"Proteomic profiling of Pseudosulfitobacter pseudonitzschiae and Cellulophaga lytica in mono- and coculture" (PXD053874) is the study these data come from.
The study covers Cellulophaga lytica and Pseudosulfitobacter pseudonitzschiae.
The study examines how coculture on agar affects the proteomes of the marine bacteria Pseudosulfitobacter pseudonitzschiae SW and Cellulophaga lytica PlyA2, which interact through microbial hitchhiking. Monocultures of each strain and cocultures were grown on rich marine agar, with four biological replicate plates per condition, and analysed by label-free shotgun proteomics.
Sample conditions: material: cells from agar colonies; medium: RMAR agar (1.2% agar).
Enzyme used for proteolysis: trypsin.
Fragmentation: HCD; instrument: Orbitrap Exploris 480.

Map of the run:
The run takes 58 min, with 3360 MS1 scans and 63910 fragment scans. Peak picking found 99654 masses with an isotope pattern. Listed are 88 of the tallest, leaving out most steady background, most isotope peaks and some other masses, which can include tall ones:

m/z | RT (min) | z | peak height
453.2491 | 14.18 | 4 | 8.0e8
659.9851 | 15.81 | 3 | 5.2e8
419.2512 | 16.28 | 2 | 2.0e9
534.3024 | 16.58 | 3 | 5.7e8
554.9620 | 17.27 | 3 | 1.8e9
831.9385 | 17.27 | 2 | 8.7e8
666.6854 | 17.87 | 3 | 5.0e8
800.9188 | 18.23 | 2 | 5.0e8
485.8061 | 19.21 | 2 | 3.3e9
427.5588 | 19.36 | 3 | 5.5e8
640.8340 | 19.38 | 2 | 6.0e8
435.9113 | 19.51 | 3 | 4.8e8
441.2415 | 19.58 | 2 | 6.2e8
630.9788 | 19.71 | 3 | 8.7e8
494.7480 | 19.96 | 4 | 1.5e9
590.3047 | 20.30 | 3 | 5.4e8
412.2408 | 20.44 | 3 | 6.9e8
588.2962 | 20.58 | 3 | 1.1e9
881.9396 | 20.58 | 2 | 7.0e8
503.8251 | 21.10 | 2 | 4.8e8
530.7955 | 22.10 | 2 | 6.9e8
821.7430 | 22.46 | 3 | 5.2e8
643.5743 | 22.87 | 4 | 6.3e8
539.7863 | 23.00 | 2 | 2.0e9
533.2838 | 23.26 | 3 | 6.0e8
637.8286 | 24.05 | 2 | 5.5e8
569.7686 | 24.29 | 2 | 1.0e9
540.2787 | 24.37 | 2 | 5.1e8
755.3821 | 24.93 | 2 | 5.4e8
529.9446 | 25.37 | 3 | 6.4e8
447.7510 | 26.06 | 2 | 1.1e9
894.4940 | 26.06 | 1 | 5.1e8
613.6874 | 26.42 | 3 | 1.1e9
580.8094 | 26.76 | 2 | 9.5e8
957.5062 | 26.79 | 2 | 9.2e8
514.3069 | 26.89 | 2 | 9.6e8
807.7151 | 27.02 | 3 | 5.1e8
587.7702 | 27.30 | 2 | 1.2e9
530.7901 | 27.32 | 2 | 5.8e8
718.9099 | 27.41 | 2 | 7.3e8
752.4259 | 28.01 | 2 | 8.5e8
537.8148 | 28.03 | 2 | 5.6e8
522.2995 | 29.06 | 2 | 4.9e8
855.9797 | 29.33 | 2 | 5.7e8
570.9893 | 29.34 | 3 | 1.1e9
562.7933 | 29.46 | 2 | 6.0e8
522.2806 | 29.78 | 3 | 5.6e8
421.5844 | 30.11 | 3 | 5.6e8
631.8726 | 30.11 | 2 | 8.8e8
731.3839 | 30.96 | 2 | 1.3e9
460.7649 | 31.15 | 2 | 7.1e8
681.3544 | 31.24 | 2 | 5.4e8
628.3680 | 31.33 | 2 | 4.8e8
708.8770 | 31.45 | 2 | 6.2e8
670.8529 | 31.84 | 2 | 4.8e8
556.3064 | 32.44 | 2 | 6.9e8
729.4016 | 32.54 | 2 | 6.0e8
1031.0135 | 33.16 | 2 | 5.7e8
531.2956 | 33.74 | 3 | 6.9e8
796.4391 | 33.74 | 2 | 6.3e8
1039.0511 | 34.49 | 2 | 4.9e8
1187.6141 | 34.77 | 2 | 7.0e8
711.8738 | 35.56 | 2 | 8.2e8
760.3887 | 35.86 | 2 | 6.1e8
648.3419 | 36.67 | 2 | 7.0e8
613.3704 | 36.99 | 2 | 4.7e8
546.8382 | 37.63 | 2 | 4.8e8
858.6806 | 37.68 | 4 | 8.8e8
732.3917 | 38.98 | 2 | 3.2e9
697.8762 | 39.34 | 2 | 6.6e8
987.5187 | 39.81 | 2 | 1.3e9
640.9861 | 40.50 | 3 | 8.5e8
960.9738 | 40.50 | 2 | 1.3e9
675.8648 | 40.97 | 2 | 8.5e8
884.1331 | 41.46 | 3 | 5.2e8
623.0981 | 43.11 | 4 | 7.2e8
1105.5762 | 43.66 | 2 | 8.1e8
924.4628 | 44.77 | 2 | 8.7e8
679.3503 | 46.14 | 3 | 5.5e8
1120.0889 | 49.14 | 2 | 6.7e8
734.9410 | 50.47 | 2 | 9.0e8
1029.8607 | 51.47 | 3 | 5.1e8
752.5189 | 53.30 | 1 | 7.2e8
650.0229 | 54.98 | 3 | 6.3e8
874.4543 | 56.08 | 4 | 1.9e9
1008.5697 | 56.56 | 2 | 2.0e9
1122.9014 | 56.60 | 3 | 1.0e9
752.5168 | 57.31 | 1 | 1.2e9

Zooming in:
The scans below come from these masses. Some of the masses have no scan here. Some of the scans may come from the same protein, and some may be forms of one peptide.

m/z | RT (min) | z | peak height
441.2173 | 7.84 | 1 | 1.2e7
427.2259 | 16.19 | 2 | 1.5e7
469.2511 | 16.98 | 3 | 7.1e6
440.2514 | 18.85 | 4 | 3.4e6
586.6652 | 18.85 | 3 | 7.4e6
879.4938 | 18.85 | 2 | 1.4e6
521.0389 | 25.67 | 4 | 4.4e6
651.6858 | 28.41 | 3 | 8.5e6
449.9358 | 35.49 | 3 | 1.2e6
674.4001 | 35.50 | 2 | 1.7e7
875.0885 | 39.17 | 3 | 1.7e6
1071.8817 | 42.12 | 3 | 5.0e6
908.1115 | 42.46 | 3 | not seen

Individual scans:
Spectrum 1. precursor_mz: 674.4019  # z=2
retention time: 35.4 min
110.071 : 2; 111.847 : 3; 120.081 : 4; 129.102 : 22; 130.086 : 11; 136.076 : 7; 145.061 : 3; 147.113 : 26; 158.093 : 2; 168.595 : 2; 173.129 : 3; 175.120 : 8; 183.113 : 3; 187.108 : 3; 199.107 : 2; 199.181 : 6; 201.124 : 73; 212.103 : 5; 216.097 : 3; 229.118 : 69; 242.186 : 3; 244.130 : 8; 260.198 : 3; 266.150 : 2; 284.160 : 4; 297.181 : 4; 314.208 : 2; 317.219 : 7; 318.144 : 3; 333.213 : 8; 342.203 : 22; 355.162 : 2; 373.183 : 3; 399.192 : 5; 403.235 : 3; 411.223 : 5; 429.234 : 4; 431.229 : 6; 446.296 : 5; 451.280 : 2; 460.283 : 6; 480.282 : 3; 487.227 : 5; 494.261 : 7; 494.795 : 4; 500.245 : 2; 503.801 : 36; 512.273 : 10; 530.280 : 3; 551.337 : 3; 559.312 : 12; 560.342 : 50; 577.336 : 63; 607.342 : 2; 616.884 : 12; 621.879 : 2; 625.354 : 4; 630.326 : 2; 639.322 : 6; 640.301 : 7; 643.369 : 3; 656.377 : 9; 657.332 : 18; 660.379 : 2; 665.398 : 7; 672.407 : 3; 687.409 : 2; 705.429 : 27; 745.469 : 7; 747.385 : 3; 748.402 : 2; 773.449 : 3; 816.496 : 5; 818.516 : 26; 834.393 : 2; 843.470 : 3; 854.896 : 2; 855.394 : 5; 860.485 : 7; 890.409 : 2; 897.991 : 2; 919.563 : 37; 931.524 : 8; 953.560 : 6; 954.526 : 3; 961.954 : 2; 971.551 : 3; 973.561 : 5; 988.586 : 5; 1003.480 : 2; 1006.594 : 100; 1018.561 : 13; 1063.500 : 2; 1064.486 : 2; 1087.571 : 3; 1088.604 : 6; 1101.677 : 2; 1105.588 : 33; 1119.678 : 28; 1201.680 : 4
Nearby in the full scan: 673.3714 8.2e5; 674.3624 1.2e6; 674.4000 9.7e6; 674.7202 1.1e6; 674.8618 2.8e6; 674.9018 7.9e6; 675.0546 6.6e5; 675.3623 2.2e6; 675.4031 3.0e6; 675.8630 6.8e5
Peptide candidates:
  DLLSTLKPYGIK | near certain
Source protein: D-alanine--D-alanine ligase (ddl, F0RAK7)
Assigned peaks: 1006.594 [y9], 201.124 [a2], 229.118 [b2], 577.336 [y5], 560.342 [y10^2], 919.563 [y8], 503.801 [y9^2], 1119.678 [y10], 705.429 [y6], 818.516 [y7], 147.113 [y1], 129.102 [y1-18], 342.203 [b3], 616.884 [y11^2], 130.086 [y1-17], 512.273 [b5-18], 136.076 [imm(Y)], 665.398 [precursor-18^2], 317.219 [y3], 460.283 [y8^2], 431.229 [internal PYGI], 1088.604 [b10], 988.586 [y9-18], 411.223 [b4-18], 625.354 [b6-18], 429.234 [b4], 1201.680 [b11], 494.795 [y9-18^2], 551.337 [y10-18^2], 318.144 [internal PYG], 242.186 [y2-18], 260.198 [y2], 530.280 [b5], 643.369 [b6], 480.282 [y4], 451.280 [y8-18^2], 314.208 [a3], 1101.677 [y10-18]
Probably mixed in: SGVSSDAWLLSVK/2 at m/z 674.86, with 145.061 [b2], 244.130 [b3], 333.213 [y3], 446.296 [y4], 816.496 [y7], 931.524 [y8], 1018.561 [y9], 1105.588 [y10]

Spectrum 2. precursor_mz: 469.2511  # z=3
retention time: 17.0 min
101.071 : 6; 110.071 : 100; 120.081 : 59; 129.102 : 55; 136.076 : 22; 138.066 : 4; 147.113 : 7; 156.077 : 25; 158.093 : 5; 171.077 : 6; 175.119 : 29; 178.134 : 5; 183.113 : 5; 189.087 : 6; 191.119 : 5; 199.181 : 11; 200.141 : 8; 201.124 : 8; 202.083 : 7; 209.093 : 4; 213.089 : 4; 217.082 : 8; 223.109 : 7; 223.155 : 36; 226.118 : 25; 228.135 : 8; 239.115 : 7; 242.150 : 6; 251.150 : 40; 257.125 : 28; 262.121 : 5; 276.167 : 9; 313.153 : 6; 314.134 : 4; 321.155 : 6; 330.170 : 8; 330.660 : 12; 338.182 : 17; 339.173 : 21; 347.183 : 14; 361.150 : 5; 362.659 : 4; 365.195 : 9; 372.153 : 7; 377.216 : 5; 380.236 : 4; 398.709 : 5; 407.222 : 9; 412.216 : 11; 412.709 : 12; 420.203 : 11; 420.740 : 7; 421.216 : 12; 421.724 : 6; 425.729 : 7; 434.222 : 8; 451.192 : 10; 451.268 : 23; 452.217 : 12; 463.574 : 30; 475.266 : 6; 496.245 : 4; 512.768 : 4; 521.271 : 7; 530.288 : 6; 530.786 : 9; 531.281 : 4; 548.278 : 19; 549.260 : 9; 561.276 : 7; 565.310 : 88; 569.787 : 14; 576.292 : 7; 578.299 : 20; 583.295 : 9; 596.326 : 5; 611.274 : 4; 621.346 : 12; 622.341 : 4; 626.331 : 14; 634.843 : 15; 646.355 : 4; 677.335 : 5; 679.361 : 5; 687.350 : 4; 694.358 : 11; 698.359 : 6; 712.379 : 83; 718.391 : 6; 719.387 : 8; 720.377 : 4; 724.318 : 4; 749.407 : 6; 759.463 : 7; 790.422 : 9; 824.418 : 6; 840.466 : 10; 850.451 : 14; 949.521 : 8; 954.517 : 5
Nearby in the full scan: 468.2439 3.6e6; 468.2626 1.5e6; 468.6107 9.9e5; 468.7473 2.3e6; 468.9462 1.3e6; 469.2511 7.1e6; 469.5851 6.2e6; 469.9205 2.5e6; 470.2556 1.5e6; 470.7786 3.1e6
Peptide candidates:
  HLNSNKFNLYR | near certain
Source protein: D-alanine--D-alanine ligase (ddl, F0RAK7)
Assigned peaks: 110.071 [imm(H)], 565.310 [y4], 712.379 [y5], 120.081 [imm(F)], 251.150 [b2], 223.155 [a2], 463.574 [precursor-17^3], 175.119 [y1], 451.268 [y3], 136.076 [imm(Y)], 339.173 [b6-17^2], 578.299 [y9^2], 548.278 [y4-17], 338.182 [y2], 634.843 [y10^2], 347.183 [b3-18], 569.787 [y9-17^2], 626.331 [y10-17^2], 421.216 [b7^2], 412.709 [b7-17^2], 412.216 [b7-18^2], 694.358 [b6], 840.466 [y6], 365.195 [b3], 228.135 [internal LN], 200.141 [internal LN-28], 521.271 [y8^2], 202.083 [internal NS], 420.740 [y6^2], 321.155 [y2-17], 677.335 [b6-17], 262.121 [internal FN], 158.093 [y1-17], 954.517 [y7], 512.768 [y8-17^2]

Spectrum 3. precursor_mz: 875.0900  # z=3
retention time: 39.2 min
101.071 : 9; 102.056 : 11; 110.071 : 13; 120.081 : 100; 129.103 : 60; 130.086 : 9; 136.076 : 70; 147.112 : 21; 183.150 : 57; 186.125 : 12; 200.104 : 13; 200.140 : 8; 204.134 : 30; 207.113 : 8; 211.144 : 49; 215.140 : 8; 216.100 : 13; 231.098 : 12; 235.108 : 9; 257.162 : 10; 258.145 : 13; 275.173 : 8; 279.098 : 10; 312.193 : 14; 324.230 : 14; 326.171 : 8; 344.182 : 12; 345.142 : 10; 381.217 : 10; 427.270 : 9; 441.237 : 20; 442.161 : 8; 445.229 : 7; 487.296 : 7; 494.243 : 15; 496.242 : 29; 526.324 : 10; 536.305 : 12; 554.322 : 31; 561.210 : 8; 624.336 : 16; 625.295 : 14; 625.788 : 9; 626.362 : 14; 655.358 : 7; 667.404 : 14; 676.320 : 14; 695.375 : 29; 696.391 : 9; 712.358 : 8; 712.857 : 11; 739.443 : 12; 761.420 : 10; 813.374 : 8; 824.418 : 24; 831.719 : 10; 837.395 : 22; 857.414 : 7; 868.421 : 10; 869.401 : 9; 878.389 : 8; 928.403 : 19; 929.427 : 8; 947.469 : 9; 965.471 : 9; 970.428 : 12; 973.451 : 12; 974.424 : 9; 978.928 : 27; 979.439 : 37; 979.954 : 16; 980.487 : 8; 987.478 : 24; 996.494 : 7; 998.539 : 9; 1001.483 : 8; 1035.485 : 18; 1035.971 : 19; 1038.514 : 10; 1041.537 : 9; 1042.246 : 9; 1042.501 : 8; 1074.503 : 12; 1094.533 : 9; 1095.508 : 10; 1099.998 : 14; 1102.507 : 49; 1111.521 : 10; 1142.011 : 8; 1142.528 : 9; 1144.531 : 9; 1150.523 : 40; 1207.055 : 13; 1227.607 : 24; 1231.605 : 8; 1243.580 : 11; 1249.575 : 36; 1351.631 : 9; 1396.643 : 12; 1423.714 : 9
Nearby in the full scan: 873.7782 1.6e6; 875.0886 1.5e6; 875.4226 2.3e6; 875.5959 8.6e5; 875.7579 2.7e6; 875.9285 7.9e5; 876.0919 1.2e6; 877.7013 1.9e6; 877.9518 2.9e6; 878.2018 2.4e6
Peptide candidates:
  LPITEITTENDFFDYEAKYEGK | near certain
Source protein: D-alanine--D-alanine ligase (ddl, F0RAK7)
Assigned peaks: 120.081 [imm(F)], 136.076 [imm(Y)], 129.103 [y1-18], 183.150 [a2], 211.144 [b2], 1102.507 [y9], 1150.523 [y19^2], 1249.575 [y10], 554.322 [b5], 204.134 [y2], 496.242 [y4], 695.375 [y6], 978.928 [y16^2], 824.418 [y7], 1227.607 [b11], 987.478 [y8], 837.395 [y21^3], 147.112 [y1], 441.237 [internal PITE], 928.403 [y15^2], 1035.485 [y17^2], 624.336 [y5], 494.243 [y8^2], 324.230 [b3], 667.404 [b6], 625.295 [y10^2], 312.193 [internal PIT], 1099.998 [y18^2], 1207.055 [y20^2], 970.428 [y16-17^2], 1396.643 [y11], 231.098 [internal TE], 186.125 [y2-18], 536.305 [b5-18], 344.182 [internal ITE], 102.056 [imm(E)], 345.142 [internal TEN], 526.324 [a5], 279.098 [internal DY], 998.539 [b9], 869.401 [precursor-17^3], 130.086 [y1-17], 215.140 [internal IT], 326.171 [internal ITE-18], 200.140 [internal AK], 813.374 [y13^2], 1142.011 [y19-17^2], 445.229 [internal TEIT]

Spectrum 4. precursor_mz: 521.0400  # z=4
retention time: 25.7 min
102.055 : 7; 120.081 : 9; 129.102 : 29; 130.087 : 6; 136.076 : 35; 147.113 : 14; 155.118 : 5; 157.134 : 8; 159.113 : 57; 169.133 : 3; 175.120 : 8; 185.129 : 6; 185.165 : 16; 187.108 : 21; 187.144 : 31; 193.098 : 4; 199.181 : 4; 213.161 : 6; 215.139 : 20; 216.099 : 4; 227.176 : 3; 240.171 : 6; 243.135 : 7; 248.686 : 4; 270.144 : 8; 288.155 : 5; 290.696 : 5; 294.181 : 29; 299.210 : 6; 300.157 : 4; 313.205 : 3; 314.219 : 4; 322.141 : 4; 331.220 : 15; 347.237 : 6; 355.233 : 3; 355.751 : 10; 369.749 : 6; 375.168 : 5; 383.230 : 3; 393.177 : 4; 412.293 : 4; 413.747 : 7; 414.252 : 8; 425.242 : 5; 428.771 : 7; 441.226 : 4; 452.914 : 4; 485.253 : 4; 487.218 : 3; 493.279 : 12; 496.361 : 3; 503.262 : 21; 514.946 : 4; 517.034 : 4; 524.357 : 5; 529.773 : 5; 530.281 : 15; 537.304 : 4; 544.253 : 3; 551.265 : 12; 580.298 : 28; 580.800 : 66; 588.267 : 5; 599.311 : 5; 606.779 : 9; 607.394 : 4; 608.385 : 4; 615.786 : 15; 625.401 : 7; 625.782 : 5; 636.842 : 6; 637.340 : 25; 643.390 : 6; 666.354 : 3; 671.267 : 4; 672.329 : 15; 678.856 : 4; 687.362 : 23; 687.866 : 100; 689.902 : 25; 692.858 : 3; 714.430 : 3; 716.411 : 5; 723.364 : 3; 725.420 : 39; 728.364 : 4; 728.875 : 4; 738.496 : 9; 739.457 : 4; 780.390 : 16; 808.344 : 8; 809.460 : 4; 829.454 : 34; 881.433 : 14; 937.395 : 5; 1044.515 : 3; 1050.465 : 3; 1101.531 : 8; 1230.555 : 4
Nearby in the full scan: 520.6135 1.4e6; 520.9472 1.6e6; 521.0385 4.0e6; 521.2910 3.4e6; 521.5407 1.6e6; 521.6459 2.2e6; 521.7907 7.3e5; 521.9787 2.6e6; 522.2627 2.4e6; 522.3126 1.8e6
Peptide candidates:
  KGKPITILEGYTGADKDFK | near certain
Source protein: Translation initiation factor SUI1 (Celly_2924, F0RC77)
Assigned peaks: 136.076 [imm(Y)], 129.102 [y1-18], 294.181 [y2], 780.390 [y7], 615.786 [y11^2], 672.329 [y12^2], 881.433 [y8], 147.113 [y1], 551.265 [y10^2], 738.496 [b7], 120.081 [imm(F)], 606.779 [y11-18^2], 1101.531 [y10], 102.055 [imm(E)], 625.401 [b6], 130.087 [y1-17], 369.749 [b7^2], 524.357 [b5], 300.157 [internal LEG], 728.875 [y13^2], 393.177 [internal YTGA], 607.394 [b6-18], 314.219 [b3], 1230.555 [y11], 608.385 [b6-17], 322.141 [internal GYT], 537.304 [y4], 441.226 [y8^2], 496.361 [a5], 1044.515 [y9], 723.364 [y6], 313.205 [b6^2]

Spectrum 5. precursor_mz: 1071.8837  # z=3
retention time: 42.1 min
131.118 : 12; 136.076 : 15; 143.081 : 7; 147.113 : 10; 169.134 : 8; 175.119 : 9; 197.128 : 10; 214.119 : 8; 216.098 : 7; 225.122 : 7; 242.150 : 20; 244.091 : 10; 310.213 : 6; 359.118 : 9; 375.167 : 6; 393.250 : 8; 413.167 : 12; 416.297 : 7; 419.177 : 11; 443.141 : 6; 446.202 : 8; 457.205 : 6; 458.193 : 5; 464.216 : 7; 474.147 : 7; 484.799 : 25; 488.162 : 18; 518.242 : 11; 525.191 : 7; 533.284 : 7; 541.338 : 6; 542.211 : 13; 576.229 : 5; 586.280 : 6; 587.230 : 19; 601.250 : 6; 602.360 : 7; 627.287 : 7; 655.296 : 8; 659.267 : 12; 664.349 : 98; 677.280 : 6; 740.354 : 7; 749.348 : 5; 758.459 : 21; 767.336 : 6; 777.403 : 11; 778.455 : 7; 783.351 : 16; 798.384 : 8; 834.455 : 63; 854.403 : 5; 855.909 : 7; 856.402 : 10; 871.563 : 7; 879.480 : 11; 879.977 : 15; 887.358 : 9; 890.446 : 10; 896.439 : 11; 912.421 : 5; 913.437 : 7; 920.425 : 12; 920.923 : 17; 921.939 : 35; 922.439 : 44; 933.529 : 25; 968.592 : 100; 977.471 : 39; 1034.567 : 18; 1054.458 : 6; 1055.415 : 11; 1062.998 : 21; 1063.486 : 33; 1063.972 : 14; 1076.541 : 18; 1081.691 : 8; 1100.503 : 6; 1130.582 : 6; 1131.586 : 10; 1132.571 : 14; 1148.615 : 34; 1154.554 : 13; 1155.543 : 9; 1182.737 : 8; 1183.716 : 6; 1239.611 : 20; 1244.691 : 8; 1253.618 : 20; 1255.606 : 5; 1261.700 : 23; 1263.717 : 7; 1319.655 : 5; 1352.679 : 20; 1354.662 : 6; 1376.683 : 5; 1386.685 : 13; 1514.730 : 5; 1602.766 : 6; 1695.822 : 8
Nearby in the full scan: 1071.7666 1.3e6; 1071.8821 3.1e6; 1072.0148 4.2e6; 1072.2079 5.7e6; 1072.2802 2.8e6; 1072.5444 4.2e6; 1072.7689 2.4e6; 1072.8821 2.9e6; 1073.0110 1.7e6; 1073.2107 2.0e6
Peptide candidates:
  AAASYYLNKGDVVNEDEIINTVGLPC[+71.0371]FVK | very likely
Source protein: D-alanine--D-alanine ligase (ddl, F0RAK7)
Assigned peaks: 664.349 [y5], 834.455 [y7], 1148.615 [y10], 933.529 [y8], 1261.700 [y11], 1352.679 [b13], 1253.618 [b12], 488.162 [internal NEDE], 1034.567 [y9], 920.923 [b17^2 M+1], 136.076 [imm(Y)], 1154.554 [b11], 920.425 [b17^2], 518.242 [internal PC[+71.0371]FV], 419.177 [internal PC[+71.0371]F], 147.113 [y1], 197.128 [y3^2], 1131.586 [y10-17], 359.118 [internal NED], 798.384 [b15^2], 393.250 [y3], 1244.691 [y11-17], 446.202 [b5-18], 214.119 [b3], 464.216 [b5], 143.081 [b2], 855.909 [b16^2], 740.354 [b7], 627.287 [b6], 854.403 [b8]

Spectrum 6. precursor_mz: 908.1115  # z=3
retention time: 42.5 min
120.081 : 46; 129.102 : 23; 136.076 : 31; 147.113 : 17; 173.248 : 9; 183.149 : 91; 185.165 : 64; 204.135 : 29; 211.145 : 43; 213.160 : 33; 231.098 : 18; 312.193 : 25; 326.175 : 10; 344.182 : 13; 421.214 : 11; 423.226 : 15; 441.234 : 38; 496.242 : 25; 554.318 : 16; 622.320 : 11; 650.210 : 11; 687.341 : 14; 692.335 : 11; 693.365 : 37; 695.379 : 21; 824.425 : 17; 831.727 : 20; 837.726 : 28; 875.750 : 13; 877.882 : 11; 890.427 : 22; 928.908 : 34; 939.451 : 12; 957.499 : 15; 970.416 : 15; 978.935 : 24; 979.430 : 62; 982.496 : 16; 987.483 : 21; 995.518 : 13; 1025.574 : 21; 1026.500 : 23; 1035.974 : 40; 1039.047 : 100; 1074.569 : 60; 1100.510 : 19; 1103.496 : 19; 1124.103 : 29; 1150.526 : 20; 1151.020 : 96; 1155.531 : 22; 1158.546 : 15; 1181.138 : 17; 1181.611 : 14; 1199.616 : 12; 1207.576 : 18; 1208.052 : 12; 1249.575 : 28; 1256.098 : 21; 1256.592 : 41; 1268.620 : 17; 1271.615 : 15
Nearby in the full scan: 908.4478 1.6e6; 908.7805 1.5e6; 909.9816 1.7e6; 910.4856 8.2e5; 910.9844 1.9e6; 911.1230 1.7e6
Relative to scan 3, this peptide measures about 99.06 Da heavier. Shared peaks include that scan's y2, y4, y6, y7, y8, y10, y16^2 and y19^2.
Peptide candidates:
  VLPITEITTENDFFDYEAKYEGK | near certain
Source protein: D-alanine--D-alanine ligase (ddl, F0RAK7)
Assigned peaks: 185.165 [a2], 120.081 [imm(F)], 441.234 [internal PITE], 213.160 [b2], 136.076 [imm(Y)], 204.135 [y2], 1249.575 [y10], 496.242 [y4], 312.193 [internal PIT], 978.935 [y16^2], 129.102 [y1-18], 695.379 [y6], 987.483 [y8], 1150.526 [y19^2], 824.425 [y7], 147.113 [y1], 554.318 [internal PITEI], 970.416 [y16-17^2], 344.182 [internal ITE], 877.882 [y14^2], 421.214 [internal KYE], 326.175 [internal ITE-18]

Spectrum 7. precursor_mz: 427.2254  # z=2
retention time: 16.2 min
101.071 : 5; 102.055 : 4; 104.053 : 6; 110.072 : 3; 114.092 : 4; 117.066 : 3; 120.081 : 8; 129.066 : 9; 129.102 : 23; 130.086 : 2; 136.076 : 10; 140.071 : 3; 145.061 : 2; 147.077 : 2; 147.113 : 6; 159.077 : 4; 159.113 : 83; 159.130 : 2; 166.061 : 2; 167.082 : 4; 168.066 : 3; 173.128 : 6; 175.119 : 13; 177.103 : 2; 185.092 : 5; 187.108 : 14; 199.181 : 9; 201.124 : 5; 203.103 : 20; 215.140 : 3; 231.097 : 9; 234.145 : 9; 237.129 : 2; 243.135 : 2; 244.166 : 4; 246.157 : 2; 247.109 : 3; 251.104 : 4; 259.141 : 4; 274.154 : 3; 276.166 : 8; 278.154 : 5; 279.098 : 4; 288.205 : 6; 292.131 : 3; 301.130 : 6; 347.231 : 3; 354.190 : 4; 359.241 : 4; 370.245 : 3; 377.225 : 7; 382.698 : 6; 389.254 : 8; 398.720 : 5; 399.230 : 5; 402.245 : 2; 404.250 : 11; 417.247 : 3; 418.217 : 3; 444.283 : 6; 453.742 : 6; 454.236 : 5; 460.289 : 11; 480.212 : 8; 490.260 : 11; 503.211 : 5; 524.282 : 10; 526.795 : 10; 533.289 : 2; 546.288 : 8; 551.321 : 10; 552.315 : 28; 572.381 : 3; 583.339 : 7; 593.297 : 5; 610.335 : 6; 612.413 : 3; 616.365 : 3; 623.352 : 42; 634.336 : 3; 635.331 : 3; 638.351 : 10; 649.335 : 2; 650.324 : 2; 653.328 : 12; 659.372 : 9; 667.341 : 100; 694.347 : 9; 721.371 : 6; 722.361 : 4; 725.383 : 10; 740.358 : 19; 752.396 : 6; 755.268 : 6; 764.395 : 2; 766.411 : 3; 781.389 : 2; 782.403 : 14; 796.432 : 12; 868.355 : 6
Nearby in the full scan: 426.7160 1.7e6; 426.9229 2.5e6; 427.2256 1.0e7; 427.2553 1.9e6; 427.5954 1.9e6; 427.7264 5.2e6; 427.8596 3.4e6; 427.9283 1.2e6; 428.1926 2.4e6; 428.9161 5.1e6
Peptide candidates:
  AGSSFGISK | very likely
  SVDYITR | long shot
Another sequence also explains some of the peaks.
Source protein: D-alanine--D-alanine ligase (ddl, F0RAK7)
Assigned peaks (first sequence): 129.102 [y1-18], 782.403 [y8], 404.250 [y4], 638.351 [y6], 551.321 [y5], 725.383 [y7], 129.066 [b2], 234.145 [y2], 276.166 [y5^2], 120.081 [imm(F)], 147.113 [y1], 382.698 [y8-18^2], 101.071 [a2], 354.190 [y7-18^2], 418.217 [precursor-18^2], 347.231 [y3], 130.086 [y1-17], 764.395 [y8-18]
Probably mixed in: LLKQHLEELR/3 at m/z 426.92, with 175.119 [y1], 288.205 [y2], 417.247 [y3], 546.288 [y4], 659.372 [y5], 796.432 [y6]

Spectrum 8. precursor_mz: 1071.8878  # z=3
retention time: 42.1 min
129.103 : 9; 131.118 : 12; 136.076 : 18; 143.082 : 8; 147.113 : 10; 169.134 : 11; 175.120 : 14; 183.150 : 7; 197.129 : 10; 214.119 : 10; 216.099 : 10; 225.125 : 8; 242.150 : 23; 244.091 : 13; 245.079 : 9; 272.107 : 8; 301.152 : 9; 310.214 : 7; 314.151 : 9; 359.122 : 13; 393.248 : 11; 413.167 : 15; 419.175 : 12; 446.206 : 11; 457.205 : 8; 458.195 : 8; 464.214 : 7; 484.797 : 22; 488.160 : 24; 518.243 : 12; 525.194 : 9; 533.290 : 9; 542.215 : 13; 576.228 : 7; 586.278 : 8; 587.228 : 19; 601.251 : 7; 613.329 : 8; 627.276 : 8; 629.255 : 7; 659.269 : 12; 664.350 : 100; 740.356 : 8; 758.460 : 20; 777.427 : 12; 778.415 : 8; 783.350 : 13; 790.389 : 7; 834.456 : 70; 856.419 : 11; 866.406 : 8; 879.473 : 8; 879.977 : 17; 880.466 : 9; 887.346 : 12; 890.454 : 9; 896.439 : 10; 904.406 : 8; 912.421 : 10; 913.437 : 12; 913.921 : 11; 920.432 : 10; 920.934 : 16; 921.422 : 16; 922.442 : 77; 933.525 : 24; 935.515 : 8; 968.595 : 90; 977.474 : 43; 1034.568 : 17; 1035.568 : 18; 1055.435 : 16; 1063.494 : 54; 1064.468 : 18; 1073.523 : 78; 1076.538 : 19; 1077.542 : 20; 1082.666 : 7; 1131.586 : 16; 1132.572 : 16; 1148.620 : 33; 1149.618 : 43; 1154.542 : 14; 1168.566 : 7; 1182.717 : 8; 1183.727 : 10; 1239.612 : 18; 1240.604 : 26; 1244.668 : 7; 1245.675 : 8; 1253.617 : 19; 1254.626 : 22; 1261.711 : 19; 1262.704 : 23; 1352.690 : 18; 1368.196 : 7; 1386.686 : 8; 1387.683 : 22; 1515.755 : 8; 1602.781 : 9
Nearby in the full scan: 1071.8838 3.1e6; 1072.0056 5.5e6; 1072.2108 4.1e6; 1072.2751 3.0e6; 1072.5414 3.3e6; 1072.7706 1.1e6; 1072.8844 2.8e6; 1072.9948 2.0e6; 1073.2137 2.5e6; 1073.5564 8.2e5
The same precursor as scan 5 and at about the same time. Shared peaks include scan 5's y3, y3^2, y5, y7, y8, y9, y10 and y11.
Peptide candidates:
  AAASYYLNKGDVVNEDEIINTVGLPC[+71.0371]FVK | very likely
Source protein: D-alanine--D-alanine ligase (ddl, F0RAK7)
Assigned peaks: 664.350 [y5], 834.456 [y7], 1149.618 [y10 M+1], 1148.620 [y10], 488.160 [internal NEDE], 933.525 [y8], 1262.704 [y11 M+1], 1254.626 [b12 M+1], 1253.617 [b12], 1261.711 [y11], 1035.568 [y9 M+1], 136.076 [imm(Y)], 1352.690 [b13], 1034.568 [y9], 1131.586 [y10-17], 920.934 [b17^2 M+1], 1154.542 [b11], 359.122 [internal NED], 518.243 [internal PC[+71.0371]FV], 419.175 [internal PC[+71.0371]F], 777.427 [y6], 393.248 [y3], 446.206 [b5-18], 214.119 [b3], 197.129 [y3^2], 147.113 [y1], 920.432 [b17^2], 129.103 [y1-18], 301.152 [b4], 627.276 [b6], 740.356 [b7], 143.082 [b2], 1245.675 [y11-17 M+1], 1244.668 [y11-17], 464.214 [b5]

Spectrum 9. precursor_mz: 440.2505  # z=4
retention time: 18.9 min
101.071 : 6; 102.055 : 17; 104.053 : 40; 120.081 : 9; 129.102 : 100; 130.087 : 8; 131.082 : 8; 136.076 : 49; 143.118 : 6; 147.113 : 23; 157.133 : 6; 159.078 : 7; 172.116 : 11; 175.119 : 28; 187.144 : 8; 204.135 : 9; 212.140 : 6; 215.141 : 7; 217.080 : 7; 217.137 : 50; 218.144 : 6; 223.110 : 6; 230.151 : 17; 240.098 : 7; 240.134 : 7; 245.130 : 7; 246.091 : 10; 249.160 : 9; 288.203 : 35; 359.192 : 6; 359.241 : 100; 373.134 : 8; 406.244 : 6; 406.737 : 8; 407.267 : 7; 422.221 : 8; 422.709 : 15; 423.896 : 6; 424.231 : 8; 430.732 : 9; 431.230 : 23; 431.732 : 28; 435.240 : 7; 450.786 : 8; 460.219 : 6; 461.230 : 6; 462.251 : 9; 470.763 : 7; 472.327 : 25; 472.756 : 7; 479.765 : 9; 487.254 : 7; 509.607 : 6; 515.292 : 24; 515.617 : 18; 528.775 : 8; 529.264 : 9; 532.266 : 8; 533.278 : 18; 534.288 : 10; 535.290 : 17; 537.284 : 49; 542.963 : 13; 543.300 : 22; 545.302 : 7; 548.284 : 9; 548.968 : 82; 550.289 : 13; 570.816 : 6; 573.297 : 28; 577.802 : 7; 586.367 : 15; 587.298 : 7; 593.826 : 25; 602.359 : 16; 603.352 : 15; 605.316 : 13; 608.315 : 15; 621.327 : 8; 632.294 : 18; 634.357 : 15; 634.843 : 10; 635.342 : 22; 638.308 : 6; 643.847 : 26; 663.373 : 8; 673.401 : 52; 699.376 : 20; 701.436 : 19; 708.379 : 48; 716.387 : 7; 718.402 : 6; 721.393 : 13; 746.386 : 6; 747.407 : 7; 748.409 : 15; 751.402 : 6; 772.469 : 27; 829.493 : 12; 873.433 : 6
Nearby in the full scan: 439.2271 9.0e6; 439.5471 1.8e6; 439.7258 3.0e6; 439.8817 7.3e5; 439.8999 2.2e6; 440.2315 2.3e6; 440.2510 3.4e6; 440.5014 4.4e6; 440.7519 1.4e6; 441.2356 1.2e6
Peptide candidates:
  ITKEQEEKVSNIALR | near certain
Source protein: D-alanine--D-alanine ligase (ddl, F0RAK7)
Assigned peaks: 359.241 [y3], 548.968 [y14^3], 673.401 [y6], 708.379 [y12^2], 288.203 [y2], 175.119 [y1], 772.469 [y7], 472.327 [y4], 515.292 [y13^3], 635.342 [y11-17^2], 543.300 [b9^2], 699.376 [y12-18^2], 102.055 [imm(E)], 586.367 [y5], 634.843 [y11-18^2], 534.288 [b9-18^2], 187.144 [a2], 450.786 [y8^2], 215.141 [b2], 577.802 [b10-18^2], 487.254 [internal TKEQ], 359.192 [internal TKE], 570.816 [y10-18^2], 101.071 [imm(Q)]

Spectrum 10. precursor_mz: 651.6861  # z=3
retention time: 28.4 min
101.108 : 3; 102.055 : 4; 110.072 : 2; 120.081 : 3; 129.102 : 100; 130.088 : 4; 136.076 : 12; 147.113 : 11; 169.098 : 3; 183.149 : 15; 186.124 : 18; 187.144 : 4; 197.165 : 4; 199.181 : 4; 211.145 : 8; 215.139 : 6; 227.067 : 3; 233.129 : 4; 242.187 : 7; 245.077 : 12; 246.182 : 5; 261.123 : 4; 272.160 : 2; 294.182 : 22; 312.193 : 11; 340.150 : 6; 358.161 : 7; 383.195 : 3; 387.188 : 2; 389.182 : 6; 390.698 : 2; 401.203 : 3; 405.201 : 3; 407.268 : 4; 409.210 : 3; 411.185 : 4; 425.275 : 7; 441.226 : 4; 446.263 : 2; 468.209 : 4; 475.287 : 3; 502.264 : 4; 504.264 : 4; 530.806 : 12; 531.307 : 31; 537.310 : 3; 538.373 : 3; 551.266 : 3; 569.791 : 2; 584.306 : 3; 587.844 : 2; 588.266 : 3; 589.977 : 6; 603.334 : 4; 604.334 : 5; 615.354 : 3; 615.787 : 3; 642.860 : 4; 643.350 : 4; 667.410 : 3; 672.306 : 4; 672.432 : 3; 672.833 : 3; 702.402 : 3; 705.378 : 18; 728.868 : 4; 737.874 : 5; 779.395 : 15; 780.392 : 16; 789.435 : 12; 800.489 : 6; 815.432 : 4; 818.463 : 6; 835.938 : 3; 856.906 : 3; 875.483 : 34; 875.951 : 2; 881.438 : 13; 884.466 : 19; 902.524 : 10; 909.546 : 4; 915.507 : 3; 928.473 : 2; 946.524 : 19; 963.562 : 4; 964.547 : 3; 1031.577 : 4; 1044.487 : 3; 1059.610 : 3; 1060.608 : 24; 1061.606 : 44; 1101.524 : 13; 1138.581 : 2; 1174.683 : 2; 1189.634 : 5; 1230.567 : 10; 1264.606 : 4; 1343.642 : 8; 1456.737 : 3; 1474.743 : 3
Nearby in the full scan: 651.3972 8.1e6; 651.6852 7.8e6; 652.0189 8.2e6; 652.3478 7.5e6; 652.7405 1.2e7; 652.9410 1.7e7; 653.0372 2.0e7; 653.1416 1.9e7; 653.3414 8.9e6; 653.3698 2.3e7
Compared with scan 4, this peptide measures about 128.09 Da lighter. The peaks in common include that scan's y7, y8, y8^2, y10, y10^2, y11, y11^2 and y13^2. Shifted by that mass: scan 4's b3 to 186.124 (b2 here).
Peptide candidates:
  GKPITILEGYTGADKDFK | near certain
Source protein: Translation initiation factor SUI1 (Celly_2924, F0RC77)
Assigned peaks: 129.102 [y1-18], 294.182 [y2], 884.466 [y16^2], 186.124 [b2], 780.392 [y7], 779.395 [y14^2], 1101.524 [y10], 881.438 [y8], 136.076 [imm(Y)], 147.113 [y1], 312.193 [internal PIT], 1230.567 [y11], 1343.642 [y12], 425.275 [internal PITI], 589.977 [y16^3], 102.055 [imm(E)], 441.226 [y8^2], 728.868 [y13^2], 909.546 [b9], 130.088 [y1-17], 835.938 [y15^2], 615.787 [y11^2], 169.098 [b2-17], 537.310 [y4], 120.081 [imm(F)], 551.266 [y10^2], 101.108 [imm(K)], 409.210 [y3], 1456.737 [y13], 390.698 [y7^2], 875.951 [y16-17^2]
Probably mixed in: LGTELSVVVEEK/2 at m/z 651.86, with 272.160 [b3], 401.203 [b4], 405.201 [y3], 504.264 [y4], 603.334 [y5], 702.402 [y6], 789.435 [y7], 902.524 [y8], 1189.634 [y11]

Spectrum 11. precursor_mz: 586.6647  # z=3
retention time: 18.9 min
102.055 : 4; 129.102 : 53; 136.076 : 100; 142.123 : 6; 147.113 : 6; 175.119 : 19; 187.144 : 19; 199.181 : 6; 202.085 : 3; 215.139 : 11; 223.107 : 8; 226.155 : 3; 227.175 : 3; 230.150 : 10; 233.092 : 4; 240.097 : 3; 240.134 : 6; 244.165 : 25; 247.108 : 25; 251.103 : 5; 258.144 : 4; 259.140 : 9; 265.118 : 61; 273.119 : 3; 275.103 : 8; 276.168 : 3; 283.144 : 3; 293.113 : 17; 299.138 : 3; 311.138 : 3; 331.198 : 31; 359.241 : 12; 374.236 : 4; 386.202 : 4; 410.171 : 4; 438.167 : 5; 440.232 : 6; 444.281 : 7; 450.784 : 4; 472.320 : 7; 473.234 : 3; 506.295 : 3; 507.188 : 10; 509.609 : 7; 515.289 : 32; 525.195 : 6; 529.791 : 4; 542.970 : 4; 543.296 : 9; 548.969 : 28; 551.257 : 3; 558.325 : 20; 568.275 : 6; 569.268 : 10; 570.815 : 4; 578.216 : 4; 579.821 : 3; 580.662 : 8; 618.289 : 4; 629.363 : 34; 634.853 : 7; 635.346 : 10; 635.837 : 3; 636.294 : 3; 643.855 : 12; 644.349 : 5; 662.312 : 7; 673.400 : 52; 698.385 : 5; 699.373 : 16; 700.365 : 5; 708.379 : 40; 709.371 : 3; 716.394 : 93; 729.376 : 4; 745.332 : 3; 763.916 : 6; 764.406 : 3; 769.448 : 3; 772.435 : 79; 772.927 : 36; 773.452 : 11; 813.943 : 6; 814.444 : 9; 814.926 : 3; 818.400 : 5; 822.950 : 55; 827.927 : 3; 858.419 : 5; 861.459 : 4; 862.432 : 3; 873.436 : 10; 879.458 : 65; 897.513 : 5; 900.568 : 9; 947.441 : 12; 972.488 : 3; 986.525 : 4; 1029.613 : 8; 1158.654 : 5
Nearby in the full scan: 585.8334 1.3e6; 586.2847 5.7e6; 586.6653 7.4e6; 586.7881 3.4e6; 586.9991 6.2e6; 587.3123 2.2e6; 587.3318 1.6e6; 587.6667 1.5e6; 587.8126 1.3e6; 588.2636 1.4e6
Same neutral mass as scan 9, in a different charge state and at about the same time. Shared peaks include that scan's y1, y3, y4, y6, y8^2, y12^2, y13^3 and y14^3.
Peptide candidates:
  ITKEQEEKVSNIALR | near certain
Source protein: D-alanine--D-alanine ligase (ddl, F0RAK7)
Assigned peaks: 772.435 [y13^2], 822.950 [y14^2], 673.400 [y6], 708.379 [y12^2], 515.289 [y13^3], 548.969 [y14^3], 175.119 [y1], 187.144 [a2], 699.373 [y12-18^2], 643.855 [y11^2], 359.241 [y3], 215.139 [b2], 635.346 [y11-17^2], 543.296 [b9^2], 814.444 [y14-17^2], 900.568 [y8], 1029.613 [y9], 580.662 [precursor-18^3], 634.853 [y11-18^2], 472.320 [y4], 763.916 [y13-17^2], 813.943 [y14-18^2], 858.419 [b7], 1158.654 [y10], 700.365 [b12^2], 450.784 [y8^2], 102.055 [imm(E)], 729.376 [b6], 386.202 [internal KEQ], 986.525 [b8], 570.815 [y10-18^2], 506.295 [y9-18^2], 579.821 [y10^2]
Probably mixed in: EYYSANISPK/2 at m/z 586.29, with 147.113 [y1], 244.165 [y2], 293.113 [b2], 331.198 [y3], 444.281 [y4], 558.325 [y5], 629.363 [y6], 716.394 [y7], 879.458 [y8]

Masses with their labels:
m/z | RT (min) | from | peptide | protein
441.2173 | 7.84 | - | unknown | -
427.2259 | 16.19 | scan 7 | AGSSFGISK | ddl
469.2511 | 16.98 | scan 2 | HLNSNKFNLYR | ddl
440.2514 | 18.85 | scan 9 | ITKEQEEKVSNIALR | ddl
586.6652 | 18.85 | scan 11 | ITKEQEEKVSNIALR | ddl
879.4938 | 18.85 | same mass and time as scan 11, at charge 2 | ITKEQEEKVSNIALR | ddl
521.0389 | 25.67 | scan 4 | KGKPITILEGYTGADKDFK | Translation initiation factor SUI1 (F0RC77)
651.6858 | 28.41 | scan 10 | GKPITILEGYTGADKDFK | Translation initiation factor SUI1 (F0RC77)
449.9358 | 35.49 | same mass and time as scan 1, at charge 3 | DLLSTLKPYGIK | ddl
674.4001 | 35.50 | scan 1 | DLLSTLKPYGIK | ddl
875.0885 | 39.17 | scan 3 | LPITEITTENDFFDYEAKYEGK | ddl
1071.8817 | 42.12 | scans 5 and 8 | AAASYYLNKGDVVNEDEIINTVGLPC[+71.0371]FVK | ddl
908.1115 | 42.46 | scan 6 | VLPITEITTENDFFDYEAKYEGK | ddl

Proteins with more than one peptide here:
- Scans 1, 2, 3, 5, 6, 7, 8, 9 and 11: 7 peptides of D-alanine--D-alanine ligase (ddl, F0RAK7). These scans cover residues 29-39, 119-159, 163-171, 216-238 and 247-261 of its 324 residues.
- Scans 4 and 10: 2 peptides of Translation initiation factor SUI1 (Celly_2924, F0RC77). These scans cover residues 44-62 of its 109 residues.